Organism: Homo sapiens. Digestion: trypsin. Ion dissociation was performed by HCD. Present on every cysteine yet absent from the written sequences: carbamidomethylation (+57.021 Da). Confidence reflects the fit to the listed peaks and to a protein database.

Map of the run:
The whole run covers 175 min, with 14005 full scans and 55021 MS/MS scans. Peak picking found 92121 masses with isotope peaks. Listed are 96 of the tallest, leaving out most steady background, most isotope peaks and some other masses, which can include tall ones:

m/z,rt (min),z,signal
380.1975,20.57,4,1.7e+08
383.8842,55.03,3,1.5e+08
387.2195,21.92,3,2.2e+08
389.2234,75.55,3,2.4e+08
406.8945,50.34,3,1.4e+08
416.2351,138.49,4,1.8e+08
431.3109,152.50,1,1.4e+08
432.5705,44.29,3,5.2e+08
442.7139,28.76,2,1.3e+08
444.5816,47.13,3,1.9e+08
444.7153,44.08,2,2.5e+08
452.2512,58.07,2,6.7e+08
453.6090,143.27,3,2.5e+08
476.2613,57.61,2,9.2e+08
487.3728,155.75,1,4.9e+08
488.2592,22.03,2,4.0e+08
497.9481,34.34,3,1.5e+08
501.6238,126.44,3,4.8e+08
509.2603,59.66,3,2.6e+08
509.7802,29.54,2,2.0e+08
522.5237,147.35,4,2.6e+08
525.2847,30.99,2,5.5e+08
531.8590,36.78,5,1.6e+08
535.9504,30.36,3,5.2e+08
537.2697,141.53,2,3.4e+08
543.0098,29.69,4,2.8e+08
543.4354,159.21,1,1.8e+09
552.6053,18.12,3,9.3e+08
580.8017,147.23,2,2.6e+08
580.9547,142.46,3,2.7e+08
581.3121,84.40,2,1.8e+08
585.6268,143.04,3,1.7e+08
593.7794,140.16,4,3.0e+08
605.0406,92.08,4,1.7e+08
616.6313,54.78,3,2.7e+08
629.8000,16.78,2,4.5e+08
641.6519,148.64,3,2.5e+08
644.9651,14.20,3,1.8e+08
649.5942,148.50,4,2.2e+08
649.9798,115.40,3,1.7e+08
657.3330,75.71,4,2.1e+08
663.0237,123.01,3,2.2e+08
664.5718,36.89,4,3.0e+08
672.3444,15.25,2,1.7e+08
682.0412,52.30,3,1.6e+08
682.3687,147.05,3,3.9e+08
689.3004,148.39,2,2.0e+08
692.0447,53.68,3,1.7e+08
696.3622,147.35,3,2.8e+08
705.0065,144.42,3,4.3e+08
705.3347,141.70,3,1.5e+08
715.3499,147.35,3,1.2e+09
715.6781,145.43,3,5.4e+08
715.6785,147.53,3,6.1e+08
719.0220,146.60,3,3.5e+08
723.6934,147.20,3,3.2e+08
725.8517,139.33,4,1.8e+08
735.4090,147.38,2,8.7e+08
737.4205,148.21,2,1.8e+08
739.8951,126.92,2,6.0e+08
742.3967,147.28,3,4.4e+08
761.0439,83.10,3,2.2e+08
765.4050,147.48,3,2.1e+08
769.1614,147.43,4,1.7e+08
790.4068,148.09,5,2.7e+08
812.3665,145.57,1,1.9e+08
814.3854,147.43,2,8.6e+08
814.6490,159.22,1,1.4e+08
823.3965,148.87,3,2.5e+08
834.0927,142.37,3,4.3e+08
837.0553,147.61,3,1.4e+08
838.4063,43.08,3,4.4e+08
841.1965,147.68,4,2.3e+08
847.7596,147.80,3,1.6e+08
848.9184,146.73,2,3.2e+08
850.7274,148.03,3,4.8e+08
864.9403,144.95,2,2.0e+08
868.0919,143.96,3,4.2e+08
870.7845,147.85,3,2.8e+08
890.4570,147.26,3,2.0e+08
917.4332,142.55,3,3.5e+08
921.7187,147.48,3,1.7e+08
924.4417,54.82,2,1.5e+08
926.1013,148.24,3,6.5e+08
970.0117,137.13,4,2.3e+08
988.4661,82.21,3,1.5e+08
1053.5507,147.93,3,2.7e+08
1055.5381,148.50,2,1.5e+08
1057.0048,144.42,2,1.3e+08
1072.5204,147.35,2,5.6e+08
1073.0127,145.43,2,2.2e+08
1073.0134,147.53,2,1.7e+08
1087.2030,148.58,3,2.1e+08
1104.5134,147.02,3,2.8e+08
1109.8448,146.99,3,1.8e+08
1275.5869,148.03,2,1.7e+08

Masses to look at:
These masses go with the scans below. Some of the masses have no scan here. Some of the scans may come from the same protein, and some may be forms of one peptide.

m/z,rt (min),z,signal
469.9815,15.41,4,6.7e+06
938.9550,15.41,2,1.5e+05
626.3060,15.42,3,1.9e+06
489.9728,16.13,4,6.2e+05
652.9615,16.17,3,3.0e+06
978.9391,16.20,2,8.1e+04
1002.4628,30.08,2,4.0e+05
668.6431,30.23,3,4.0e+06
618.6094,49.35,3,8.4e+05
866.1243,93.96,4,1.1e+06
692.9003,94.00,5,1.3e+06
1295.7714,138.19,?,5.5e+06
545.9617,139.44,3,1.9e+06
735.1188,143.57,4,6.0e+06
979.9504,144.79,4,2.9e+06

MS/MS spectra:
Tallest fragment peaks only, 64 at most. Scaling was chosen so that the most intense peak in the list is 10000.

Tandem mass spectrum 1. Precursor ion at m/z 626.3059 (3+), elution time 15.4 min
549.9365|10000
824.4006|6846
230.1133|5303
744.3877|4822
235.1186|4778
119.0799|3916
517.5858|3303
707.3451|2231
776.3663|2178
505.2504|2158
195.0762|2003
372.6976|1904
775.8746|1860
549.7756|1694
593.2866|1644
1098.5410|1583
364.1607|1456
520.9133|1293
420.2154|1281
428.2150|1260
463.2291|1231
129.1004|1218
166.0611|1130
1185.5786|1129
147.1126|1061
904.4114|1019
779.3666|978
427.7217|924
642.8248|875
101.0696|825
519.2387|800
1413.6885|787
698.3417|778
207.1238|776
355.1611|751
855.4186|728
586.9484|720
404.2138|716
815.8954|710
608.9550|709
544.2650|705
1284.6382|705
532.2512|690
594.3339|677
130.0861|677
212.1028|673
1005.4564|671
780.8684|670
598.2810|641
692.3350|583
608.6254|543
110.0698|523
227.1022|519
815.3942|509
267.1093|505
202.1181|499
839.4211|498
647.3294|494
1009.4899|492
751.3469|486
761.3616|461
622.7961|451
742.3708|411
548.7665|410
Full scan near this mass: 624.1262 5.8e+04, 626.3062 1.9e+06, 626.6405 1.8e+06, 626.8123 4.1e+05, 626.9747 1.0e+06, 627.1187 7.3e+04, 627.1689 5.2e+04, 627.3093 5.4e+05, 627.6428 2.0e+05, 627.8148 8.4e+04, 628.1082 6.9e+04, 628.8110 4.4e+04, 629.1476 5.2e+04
Assigned peaks:
147.1126: y1 +K
404.2138: y3 +QE
519.2387: y4 +D
647.3294: y5 +K
744.3877: y6 +P
372.6976: y6(2+)
1098.5410: y9 +PEQ
549.7756: y9(2+)
1185.5786: y10 +S
593.2866: y10(2+)
1284.6382: y11 +V
642.8248: y11(2+)
1413.6885: y12 +E
707.3451: y12(2+)
775.8746: y13(2+) +H
517.5858: y13(3+)
824.4006: y14(2+) +P
549.9365: y14(3+)
230.1133: b2 +TQ
692.3350: b6
779.3666: b7 +S
1005.4564: b9 +PE
129.1004: y1-18
130.0861: y1-17
855.4186: y7-17
427.7217: y7-18(2+)
428.2150: y7-17(2+)
698.3417: y12-18(2+)
815.3942: y14-18(2+)
815.8954: y14-17(2+)
212.1028: b2-18
761.3616: b7-18
202.1181: a2
207.1238: int. PH-28
227.1022: int. PE
235.1186: int. PH
267.1093: int. HE
355.1611: int. PEQ
364.1607: int. PHE
463.2291: int. PHEV
598.2810: int. PKDQE
101.0696: imm Q
110.0698: imm H
Peptide: TQPHEVSPEQPKDQEK
Confidence in the match: confident, 99%
Protein: Protein piccolo (PCLO, Q9Y6V0)

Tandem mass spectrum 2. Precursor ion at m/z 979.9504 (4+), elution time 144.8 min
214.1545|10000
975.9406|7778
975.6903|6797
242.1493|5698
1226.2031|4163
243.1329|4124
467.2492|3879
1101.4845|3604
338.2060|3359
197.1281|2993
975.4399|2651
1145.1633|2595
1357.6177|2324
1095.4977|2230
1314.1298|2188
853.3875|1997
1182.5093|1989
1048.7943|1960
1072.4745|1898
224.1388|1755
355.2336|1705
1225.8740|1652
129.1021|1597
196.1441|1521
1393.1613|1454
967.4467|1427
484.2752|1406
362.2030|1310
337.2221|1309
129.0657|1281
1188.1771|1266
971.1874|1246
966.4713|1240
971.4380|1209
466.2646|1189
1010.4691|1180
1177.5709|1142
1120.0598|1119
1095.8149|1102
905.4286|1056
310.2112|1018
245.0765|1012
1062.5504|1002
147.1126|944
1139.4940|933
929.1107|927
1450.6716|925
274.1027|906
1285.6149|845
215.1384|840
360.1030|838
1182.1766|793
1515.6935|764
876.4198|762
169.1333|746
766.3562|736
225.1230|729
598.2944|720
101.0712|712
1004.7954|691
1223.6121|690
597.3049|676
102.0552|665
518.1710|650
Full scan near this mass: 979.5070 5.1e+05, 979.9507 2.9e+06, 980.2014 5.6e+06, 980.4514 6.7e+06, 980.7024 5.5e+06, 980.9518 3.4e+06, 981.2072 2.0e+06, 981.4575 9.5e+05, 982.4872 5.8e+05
Assigned peaks:
147.1126: y1 +K
362.2030: y3 +SQ
766.3562: y7
853.3875: y8 +S
966.4713: y9 +I
1095.4977: y10 +E
1223.6121: y11 +K
1062.5504: y18(2+)
1120.0598: y19(2+) +D
1177.5709: y20(2+) +D
1285.6149: y22(2+) +SE
1314.1298: y23(2+) +G
876.4198: y23(3+)
1357.6177: y24(2+) +S
905.4286: y24(3+)
1393.1613: y25(2+) +A
929.1107: y25(3+)
1450.6716: y26(2+) +D
967.4467: y26(3+)
1010.4691: y27(3+) +E
1048.7943: y28(3+) +D
1072.4745: y29(3+) +A
1101.4845: y30(3+) +S
1145.1633: y31(3+) +M
1188.1771: y32(3+) +E
1225.8740: y33(3+) +I
242.1493: b2 +QI
355.2336: b3 +I
484.2752: b4 +E
129.1021: y1-18
224.1388: b2-18
225.1230: b2-17
337.2221: b3-18
338.2060: b3-17
466.2646: b4-18
467.2492: b4-17
597.3049: b5-18
598.2944: b5-17
101.0712: a1
214.1545: a2
975.4399: parent-18(4+)
975.6903: parent-17(4+)
215.1384: int. IE-28
243.1329: int. IE
245.0765: int. DE
274.1027: int. SAD
360.1030: int. DED
102.0552: imm E
975.9406: parent-17(4+) isotope
1226.2031: y33(3+) isotope
Peptide: QIIEMSADEDASGSEDDEFIRNQLKEISSSTESQK
Confidence in the match: confident, 99%
Protein: Protein piccolo (PCLO, Q9Y6V0)

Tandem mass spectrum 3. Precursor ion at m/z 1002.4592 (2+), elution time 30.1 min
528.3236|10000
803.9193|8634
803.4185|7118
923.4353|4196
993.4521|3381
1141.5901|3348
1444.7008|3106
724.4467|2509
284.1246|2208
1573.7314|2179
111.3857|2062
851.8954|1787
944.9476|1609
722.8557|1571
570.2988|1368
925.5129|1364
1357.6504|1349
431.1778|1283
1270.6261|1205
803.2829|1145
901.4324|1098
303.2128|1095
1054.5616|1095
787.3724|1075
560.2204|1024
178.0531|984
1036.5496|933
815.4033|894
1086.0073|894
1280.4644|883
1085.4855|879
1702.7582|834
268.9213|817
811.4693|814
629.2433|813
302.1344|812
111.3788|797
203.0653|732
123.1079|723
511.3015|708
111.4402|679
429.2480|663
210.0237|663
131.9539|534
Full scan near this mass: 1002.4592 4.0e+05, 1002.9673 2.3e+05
Assigned peaks:
303.2128: y2 +RK
528.3236: y4 +PQ
724.4467: y6 +PV
811.4693: y7 +S
925.5129: y8 +N
1054.5616: y9 +E
1141.5901: y10 +S
1270.6261: y11 +E
1357.6504: y12 +S
1444.7008: y13 +S
722.8557: y13(2+)
1573.7314: y14 +E
787.3724: y14(2+)
1702.7582: y15 +E
851.8954: y15(2+)
901.4324: y16(2+) +V
944.9476: y17(2+) +S
203.0653: b2 +DS
302.1344: b3 +V
431.1778: b4 +E
560.2204: b5 +E
1280.4644: b12
511.3015: y4-17
1036.5496: y9-18
284.1246: b3-18
629.2433: b6-18
993.4521: parent-18(2+)
Peptide: DSVEESSESENSPVPQRK
Confidence in the match: confident, 99%
Protein: Protein piccolo (PCLO, Q9Y6V0)

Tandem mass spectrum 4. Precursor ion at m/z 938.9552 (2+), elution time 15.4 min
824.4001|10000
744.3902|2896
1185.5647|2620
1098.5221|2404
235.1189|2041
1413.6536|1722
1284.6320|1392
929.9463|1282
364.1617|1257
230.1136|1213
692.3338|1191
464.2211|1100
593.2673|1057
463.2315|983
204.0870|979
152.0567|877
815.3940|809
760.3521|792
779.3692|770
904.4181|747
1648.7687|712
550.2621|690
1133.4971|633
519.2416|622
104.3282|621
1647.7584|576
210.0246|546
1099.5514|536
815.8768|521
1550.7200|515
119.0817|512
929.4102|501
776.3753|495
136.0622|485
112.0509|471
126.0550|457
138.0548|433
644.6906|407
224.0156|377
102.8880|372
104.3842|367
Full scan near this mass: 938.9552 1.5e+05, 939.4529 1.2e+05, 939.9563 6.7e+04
Same neutral mass as scan 1, at another charge and at about the same time. Shared peaks include that scan's b6, b7, y4, y6, y9, y10, y11 and y14(2+).
Assigned peaks:
519.2416: y4
744.3902: y6 +PK
1098.5221: y9 +PEQ
1185.5647: y10 +S
1284.6320: y11 +V
1550.7200: y13 +HE
824.4001: y14(2+) +P
230.1136: b2 +TQ
464.2211: b4 +PH
593.2673: b5 +E
692.3338: b6 +V
779.3692: b7 +S
815.3940: y14-18(2+)
815.8768: y14-17(2+)
929.9463: parent-18(2+)
235.1189: int. PH
364.1617: int. PHE
463.2315: int. PHEV
550.2621: int. PHEVS
Peptide: TQPHEVSPEQPKDQEK
Confidence in the match: confident, 99%
Protein: Protein piccolo (PCLO, Q9Y6V0)

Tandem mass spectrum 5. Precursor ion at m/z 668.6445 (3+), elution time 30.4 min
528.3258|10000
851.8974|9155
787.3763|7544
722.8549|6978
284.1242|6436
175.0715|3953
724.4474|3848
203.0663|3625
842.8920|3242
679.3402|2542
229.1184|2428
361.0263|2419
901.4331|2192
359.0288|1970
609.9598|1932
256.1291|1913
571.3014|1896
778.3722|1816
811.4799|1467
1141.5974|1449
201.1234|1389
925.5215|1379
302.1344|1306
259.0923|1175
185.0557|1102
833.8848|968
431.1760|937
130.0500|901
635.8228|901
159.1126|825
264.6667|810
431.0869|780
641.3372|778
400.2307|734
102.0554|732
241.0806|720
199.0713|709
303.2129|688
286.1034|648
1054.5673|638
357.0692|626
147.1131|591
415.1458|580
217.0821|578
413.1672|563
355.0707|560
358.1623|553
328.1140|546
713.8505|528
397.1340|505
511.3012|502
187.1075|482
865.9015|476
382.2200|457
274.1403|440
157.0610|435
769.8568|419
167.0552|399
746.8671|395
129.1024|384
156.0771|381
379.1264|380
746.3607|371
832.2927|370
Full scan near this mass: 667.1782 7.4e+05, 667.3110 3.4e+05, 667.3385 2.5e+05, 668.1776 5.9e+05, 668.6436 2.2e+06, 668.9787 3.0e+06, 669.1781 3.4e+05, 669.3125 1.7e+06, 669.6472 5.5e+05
Same neutral mass as scan 3, at another charge and at about the same time. Recurring here: that scan's y7, y8, y9, y10, y13(2+), y14(2+), y15(2+) and y16(2+).
Assigned peaks:
147.1131: y1 +K
303.2129: y2 +R
528.3258: y4 +PQ
264.6667: y4(2+)
724.4474: y6 +PV
811.4799: y7 +S
925.5215: y8 +N
1054.5673: y9 +E
1141.5974: y10 +S
571.3014: y10(2+)
635.8228: y11(2+) +E
679.3402: y12(2+) +S
722.8549: y13(2+) +S
787.3763: y14(2+) +E
851.8974: y15(2+) +E
901.4331: y16(2+) +V
203.0663: b2 +DS
302.1344: b3 +V
431.1760: b4 +E
129.1024: y1-18
511.3012: y4-17
713.8505: y13-18(2+)
778.3722: y14-18(2+)
842.8920: y15-18(2+)
185.0557: b2-18
284.1242: b3-18
413.1672: b4-18
175.0715: a2
274.1403: a3
159.1126: int. SV-28
187.1075: int. SV
199.0713: int. ES-18
201.1234: int. VE-28
217.0821: int. ES
229.1184: int. VE
241.0806: int. EE-18
259.0923: int. EE
358.1623: int. VEE
382.2200: int. PQR
102.0554: imm E
Peptide: DSVEESSESENSPVPQRK
Confidence in the match: confident, 99%
Protein: Protein piccolo (PCLO, Q9Y6V0)

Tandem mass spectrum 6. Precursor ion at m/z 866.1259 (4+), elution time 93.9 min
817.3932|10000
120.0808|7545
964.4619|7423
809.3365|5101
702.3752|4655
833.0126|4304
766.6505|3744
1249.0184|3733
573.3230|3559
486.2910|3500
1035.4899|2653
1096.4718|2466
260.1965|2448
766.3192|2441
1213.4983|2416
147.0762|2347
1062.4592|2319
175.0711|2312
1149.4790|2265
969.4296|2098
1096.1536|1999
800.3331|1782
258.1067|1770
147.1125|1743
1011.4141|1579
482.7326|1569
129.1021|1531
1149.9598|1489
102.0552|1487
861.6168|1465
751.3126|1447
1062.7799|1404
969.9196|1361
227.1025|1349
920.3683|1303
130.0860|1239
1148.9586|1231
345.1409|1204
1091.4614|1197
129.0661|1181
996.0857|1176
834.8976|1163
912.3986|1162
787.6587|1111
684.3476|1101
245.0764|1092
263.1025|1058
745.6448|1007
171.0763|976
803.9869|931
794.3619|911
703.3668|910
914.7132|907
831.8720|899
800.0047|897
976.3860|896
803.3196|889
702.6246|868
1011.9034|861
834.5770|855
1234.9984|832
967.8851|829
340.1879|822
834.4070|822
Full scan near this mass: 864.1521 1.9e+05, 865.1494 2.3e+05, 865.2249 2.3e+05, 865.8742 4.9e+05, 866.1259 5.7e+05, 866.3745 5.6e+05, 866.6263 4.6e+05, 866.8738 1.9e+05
Assigned peaks:
147.1125: y1 +K
260.1965: y2 +L
486.2910: y4 +PE
573.3230: y5 +S
817.3932: y7 +DE
964.4619: y8 +F
482.7326: y8(2+)
1035.4899: y9 +A
1062.4592: y27(3+)
175.0711: b2 +SS
969.4296: b17(2+)
1091.4614: b19(2+) +ED
766.3192: b20(3+) +D
1213.4983: b21(2+) +E
809.3365: b21(3+)
1249.0184: b22(2+) +A
833.0126: b22(3+)
920.3683: b24(3+) +FD
129.1021: y1-18
130.0860: y1-17
258.1067: b3-18
345.1409: b4-18
147.0762: a2
861.6168: parent-17(4+)
129.0661: int. AG
227.1025: int. PE
245.0764: int. DE
263.1025: int. FD
340.1879: int. PEL
102.0552: imm E
120.0808: imm F
766.6505: b20(3+) isotope
Peptide: SSTSIDEDAGRRHSWHDEDDEAFDESPELK picked at isotope +1
Confidence in the match: probable, 90%
Protein: Protein piccolo (PCLO, Q9Y6V0)

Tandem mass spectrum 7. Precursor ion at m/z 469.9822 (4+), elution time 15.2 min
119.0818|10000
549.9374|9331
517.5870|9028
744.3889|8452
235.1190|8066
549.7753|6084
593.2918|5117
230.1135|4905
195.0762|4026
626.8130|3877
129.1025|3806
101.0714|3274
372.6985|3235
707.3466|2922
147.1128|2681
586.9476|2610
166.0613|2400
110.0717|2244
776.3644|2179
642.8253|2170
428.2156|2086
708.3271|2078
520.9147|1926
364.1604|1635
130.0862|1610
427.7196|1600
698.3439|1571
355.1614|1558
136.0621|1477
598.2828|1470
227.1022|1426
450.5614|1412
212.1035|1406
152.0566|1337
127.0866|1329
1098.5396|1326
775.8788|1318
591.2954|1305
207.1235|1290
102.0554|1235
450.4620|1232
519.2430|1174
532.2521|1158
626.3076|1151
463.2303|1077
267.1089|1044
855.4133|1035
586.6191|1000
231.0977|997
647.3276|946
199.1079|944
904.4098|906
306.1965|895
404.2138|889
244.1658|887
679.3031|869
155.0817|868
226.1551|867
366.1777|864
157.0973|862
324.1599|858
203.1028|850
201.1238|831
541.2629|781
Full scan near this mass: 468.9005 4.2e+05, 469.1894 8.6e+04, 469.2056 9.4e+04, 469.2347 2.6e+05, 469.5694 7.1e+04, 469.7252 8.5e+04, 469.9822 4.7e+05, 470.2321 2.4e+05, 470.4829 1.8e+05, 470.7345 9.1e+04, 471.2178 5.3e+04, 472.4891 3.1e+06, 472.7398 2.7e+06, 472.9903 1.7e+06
Same neutral mass as scan 1, at another charge and at about the same time. Shared peaks include scan 1's y9, y9(2+), y10(2+), y11(2+), y12(2+), y13(2+), y13(3+) and y14(3+).
Assigned peaks:
147.1128: y1 +K
404.2138: y3 +QE
519.2430: y4 +D
744.3889: y6 +PK
372.6985: y6(2+)
1098.5396: y9 +PEQ
549.7753: y9(2+)
593.2918: y10(2+) +S
642.8253: y11(2+) +V
707.3466: y12(2+) +E
775.8788: y13(2+) +H
517.5870: y13(3+)
549.9374: y14(3+) +P
230.1135: b2 +TQ
129.1025: y1-18
130.0862: y1-17
855.4133: y7-17
427.7196: y7-18(2+)
428.2156: y7-17(2+)
541.2629: y9-17(2+)
698.3439: y12-18(2+)
212.1035: b2-18
626.3076: parent(3+)
199.1079: int. PE-28
207.1235: int. PH-28
226.1551: int. PK
227.1022: int. PE
235.1190: int. PH
267.1089: int. HE
355.1614: int. PEQ
364.1604: int. PHE
366.1777: int. HEV
463.2303: int. PHEV
598.2828: int. PKDQE
101.0714: imm Q
102.0554: imm E
110.0717: imm H
Peptide: TQPHEVSPEQPKDQEK
Confidence in the match: confident, 99%
Protein: Protein piccolo (PCLO, Q9Y6V0)

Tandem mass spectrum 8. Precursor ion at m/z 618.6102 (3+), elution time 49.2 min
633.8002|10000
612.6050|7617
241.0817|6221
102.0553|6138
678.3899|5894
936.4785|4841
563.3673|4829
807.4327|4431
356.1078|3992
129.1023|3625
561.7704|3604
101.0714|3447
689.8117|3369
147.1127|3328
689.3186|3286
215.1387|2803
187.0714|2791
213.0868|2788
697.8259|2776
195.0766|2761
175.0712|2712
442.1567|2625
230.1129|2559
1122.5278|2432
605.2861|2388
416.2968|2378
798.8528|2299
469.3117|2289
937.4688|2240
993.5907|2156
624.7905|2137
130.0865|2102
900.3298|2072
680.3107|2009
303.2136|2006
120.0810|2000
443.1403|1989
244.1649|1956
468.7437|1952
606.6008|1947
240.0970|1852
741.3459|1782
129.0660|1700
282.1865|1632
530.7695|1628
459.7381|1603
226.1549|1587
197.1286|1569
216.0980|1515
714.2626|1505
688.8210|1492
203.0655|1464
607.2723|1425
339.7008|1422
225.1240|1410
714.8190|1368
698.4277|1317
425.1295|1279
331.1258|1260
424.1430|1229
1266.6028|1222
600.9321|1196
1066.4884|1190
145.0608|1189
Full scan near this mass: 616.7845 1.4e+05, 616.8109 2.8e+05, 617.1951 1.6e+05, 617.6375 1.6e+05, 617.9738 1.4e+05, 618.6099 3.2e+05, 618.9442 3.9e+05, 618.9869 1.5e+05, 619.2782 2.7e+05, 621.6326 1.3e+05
Assigned peaks:
147.1127: y1 +K
303.2136: y2 +R
416.2968: y3 +I
563.3673: y4 +F
282.1865: y4(2+)
678.3899: y5 +D
339.7008: y5(2+)
807.4327: y6 +E
936.4785: y7 +E
468.7437: y7(2+)
1122.5278: y9 +GE
561.7704: y9(2+)
605.2861: y10(2+) +S
1266.6028: y11 +G
633.8002: y11(2+)
697.8259: y12(2+) +Q
741.3459: y13(2+) +S
798.8528: y14(2+) +D
129.1023: y1-18
130.0865: y1-17
459.7381: y7-18(2+)
624.7905: y11-18(2+)
688.8210: y12-18(2+)
689.3186: y12-17(2+)
240.0970: b2-18
241.0817: b2-17
356.1078: b3-17
442.1567: b4-18
443.1403: b4-17
714.2626: b7-18
900.3298: b9-18
101.0714: a1
230.1129: a2
612.6050: parent-18(3+)
145.0608: int. GS
175.0712: int. DS-28
187.0714: int. GE
203.0655: int. DS
216.0980: int. SQ
331.1258: int. DSQ
102.0553: imm E
120.0810: imm F
Peptide: QEDSQGSGEEEDFIRK
Confidence in the match: confident, 99%
Protein: Protein piccolo (PCLO, Q9Y6V0)

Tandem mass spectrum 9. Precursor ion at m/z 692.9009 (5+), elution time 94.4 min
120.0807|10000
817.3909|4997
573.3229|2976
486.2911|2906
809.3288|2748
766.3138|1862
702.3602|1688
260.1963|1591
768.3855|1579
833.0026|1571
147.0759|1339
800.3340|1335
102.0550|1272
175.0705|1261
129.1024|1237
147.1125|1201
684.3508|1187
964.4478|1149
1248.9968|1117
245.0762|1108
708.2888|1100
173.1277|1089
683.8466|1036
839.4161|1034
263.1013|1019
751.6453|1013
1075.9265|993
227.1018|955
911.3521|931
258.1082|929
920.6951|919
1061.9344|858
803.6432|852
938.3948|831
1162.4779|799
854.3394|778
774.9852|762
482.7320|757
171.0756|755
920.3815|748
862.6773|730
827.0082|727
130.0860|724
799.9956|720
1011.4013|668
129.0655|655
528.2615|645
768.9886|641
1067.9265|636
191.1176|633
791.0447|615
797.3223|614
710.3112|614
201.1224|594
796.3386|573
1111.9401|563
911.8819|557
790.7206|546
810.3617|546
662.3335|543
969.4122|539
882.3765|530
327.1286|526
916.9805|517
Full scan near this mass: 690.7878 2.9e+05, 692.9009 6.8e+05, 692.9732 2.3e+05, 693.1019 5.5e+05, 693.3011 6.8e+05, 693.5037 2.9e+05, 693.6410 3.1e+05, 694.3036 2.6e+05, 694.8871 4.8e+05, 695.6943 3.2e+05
Assigned peaks:
147.1125: y1 +K
260.1963: y2 +L
486.2911: y4 +PE
573.3229: y5 +S
702.3602: y6 +E
817.3909: y7 +D
964.4478: y8 +F
482.7320: y8(2+)
175.0705: b2 +SS
969.4122: b17(2+)
766.3138: b20(3+) +EDD
809.3288: b21(3+) +E
1248.9968: b22(2+) +A
833.0026: b22(3+)
920.3815: b24(3+) +FD
129.1024: y1-18
130.0860: y1-17
684.3508: y6-18
1162.4779: y19-18(2+)
258.1082: b3-18
147.0759: a2
129.0655: int. AG
173.1277: int. SI-28
201.1224: int. SI
227.1018: int. PE
245.0762: int. DE
263.1013: int. FD
102.0550: imm E
120.0807: imm F
Peptide: SSTSIDEDAGRRHSWHDEDDEAFDESPELK
Confidence in the match: probable, 90%
Protein: Protein piccolo (PCLO, Q9Y6V0)

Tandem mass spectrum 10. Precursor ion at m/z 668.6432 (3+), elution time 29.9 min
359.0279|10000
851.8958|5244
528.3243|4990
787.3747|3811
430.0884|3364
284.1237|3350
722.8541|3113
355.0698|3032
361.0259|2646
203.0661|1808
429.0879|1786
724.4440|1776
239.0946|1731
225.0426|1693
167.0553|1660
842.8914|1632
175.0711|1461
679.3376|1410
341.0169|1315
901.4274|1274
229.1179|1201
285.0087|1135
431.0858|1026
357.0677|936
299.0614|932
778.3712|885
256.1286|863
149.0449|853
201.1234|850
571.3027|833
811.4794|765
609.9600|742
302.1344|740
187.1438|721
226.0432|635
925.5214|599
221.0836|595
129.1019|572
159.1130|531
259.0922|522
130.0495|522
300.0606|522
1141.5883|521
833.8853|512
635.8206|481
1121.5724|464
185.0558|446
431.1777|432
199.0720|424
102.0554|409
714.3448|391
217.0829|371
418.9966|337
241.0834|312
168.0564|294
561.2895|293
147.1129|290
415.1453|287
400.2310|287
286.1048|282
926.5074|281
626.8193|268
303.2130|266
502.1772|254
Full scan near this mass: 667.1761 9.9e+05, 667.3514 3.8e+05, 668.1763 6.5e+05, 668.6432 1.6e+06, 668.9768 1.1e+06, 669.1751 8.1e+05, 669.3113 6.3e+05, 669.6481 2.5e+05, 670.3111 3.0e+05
The same precursor as scan 5. The peaks in common include that scan's y10, y10(2+), y11(2+), y12(2+), y13(2+), y14(2+), y15(2+) and y16(2+).
Assigned peaks:
147.1129: y1 +K
303.2130: y2 +R
528.3243: y4 +PQ
724.4440: y6 +PV
811.4794: y7 +S
925.5214: y8 +N
1141.5883: y10 +SE
571.3027: y10(2+)
635.8206: y11(2+) +E
679.3376: y12(2+) +S
722.8541: y13(2+) +S
787.3747: y14(2+) +E
851.8958: y15(2+) +E
901.4274: y16(2+) +V
203.0661: b2 +DS
302.1344: b3 +V
431.1777: b4 +E
129.1019: y1-18
626.8193: y11-18(2+)
714.3448: y13-17(2+)
778.3712: y14-18(2+)
842.8914: y15-18(2+)
185.0558: b2-18
284.1237: b3-18
175.0711: a2
199.0720: int. ES-18
201.1234: int. VE-28
217.0829: int. ES
229.1179: int. VE
241.0834: int. EE-18
259.0922: int. EE
102.0554: imm E
Peptide: DSVEESSESENSPVPQRK
Confidence in the match: confident, 99%
Protein: Protein piccolo (PCLO, Q9Y6V0)

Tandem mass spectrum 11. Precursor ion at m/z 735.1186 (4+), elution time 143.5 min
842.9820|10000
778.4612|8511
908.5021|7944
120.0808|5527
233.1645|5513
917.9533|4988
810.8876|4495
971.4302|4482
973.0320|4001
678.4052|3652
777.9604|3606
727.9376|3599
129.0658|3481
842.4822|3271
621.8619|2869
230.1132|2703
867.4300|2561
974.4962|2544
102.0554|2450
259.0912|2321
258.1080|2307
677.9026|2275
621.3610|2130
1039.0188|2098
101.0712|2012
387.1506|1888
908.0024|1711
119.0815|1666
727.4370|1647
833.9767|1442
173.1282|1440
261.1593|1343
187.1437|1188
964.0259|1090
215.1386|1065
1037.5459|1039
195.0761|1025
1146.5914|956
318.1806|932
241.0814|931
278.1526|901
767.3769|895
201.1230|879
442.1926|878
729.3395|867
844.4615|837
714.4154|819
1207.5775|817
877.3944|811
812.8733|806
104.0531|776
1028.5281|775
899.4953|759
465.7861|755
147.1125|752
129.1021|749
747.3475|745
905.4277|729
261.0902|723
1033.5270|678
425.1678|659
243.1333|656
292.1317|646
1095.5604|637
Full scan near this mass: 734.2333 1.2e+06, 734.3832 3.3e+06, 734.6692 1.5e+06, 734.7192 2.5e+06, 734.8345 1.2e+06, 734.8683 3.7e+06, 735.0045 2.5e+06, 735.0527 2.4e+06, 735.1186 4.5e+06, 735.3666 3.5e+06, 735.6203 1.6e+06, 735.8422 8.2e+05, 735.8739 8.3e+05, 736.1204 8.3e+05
Assigned peaks:
147.1125: y1 +K
905.4277: y7
1033.5270: y8 +K
767.3769: y12(2+)
810.8876: y13(2+) +S
867.4300: y14(2+) +I
917.9533: y15(2+) +T
974.4962: y16(2+) +I
1039.0188: y17(2+) +E
1095.5604: y18(2+) +L
230.1132: b2 +TQ
747.3475: b7
129.1021: y1-18
729.3395: b7-18
101.0712: imm Q
102.0554: imm E
Peptide: TQSLSETLEITISEEEIKESQEERK picked at isotope +1
Confidence in the match: confident, 99%
Protein: Protein piccolo (PCLO, Q9Y6V0)

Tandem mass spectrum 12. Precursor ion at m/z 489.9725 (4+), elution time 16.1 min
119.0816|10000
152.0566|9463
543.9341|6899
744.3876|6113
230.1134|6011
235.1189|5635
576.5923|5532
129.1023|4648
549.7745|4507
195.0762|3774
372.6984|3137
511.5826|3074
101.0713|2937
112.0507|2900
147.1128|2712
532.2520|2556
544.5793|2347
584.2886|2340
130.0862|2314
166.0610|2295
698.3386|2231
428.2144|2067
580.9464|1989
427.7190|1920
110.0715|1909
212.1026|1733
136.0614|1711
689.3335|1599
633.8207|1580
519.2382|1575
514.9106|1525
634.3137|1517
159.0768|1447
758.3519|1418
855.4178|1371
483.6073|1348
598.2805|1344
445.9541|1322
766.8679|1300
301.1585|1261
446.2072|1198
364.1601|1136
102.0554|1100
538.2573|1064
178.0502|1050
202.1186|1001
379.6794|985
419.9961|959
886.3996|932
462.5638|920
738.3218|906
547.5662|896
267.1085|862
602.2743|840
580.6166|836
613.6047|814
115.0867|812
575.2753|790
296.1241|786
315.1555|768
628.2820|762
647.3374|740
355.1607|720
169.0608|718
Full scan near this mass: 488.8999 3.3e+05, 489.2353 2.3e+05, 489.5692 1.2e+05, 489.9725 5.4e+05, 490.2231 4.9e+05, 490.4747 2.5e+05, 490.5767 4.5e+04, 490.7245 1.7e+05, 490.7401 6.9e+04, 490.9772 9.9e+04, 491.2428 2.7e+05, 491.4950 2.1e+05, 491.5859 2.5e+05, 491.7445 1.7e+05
Compared with scan 7, this peptide measures about 79.96 Da heavier. The peaks in common include scan 7's b2, y1, y4, y6, y6(2+) and y9(2+). Moved by the same mass, divided by the ion's charge: scan 7's y14(3+) to 576.5923.
Assigned peaks:
147.1128: y1 +K
519.2382: y4 +DQE
647.3374: y5 +K
744.3876: y6 +P
372.6984: y6(2+)
549.7745: y9(2+) +PEQ
576.5923: y14(3+)
230.1134: b2 +TQ
129.1023: y1-18
130.0862: y1-17
855.4178: y7-17
427.7190: y7-18(2+)
428.2144: y7-17(2+)
584.2886: y10-98(2+)
633.8207: y11-98(2+)
698.3386: y12-98(2+)
738.3218: y12-18(2+)
766.8679: y13-98(2+)
212.1026: b2-18
202.1186: a2
355.1607: int. PEQ
364.1601: int. PHE
598.2805: int. PKDQE
101.0713: imm Q
102.0554: imm E
110.0715: imm H
Peptide: TQPHEVS(ph)PEQPKDQEK
Confidence in the match: confident, 98%
Protein: Protein piccolo (PCLO, Q9Y6V0)

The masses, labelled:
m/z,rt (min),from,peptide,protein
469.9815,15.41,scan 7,TQPHEVSPEQPKDQEK,PCLO
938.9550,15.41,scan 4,TQPHEVSPEQPKDQEK,PCLO
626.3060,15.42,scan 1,TQPHEVSPEQPKDQEK,PCLO
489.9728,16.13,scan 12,TQPHEVS(ph)PEQPKDQEK,PCLO
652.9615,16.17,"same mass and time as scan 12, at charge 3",TQPHEVS(ph)PEQPKDQEK,PCLO
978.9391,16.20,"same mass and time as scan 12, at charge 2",TQPHEVS(ph)PEQPKDQEK,PCLO
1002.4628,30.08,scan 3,DSVEESSESENSPVPQRK,PCLO
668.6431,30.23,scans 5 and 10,DSVEESSESENSPVPQRK,PCLO
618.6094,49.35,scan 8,QEDSQGSGEEEDFIRK,PCLO
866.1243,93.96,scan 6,SSTSIDEDAGRRHSWHDEDDEAFDESPELK picked at isotope +1,PCLO
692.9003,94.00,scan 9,SSTSIDEDAGRRHSWHDEDDEAFDESPELK,PCLO
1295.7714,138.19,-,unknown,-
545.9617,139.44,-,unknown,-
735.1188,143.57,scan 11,TQSLSETLEITISEEEIKESQEERK picked at isotope +1,PCLO
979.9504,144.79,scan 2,QIIEMSADEDASGSEDDEFIRNQLKEISSSTESQK,PCLO

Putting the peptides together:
- Scans 1, 2, 3, 4, 5, 6, 7, 8, 9, 10, 11 and 12: 6 peptides of Protein piccolo (PCLO, Q9Y6V0). These scans cover residues 1436-1476, 1511-1528, 1543-1593 and 1615-1644 of its 5142 residues.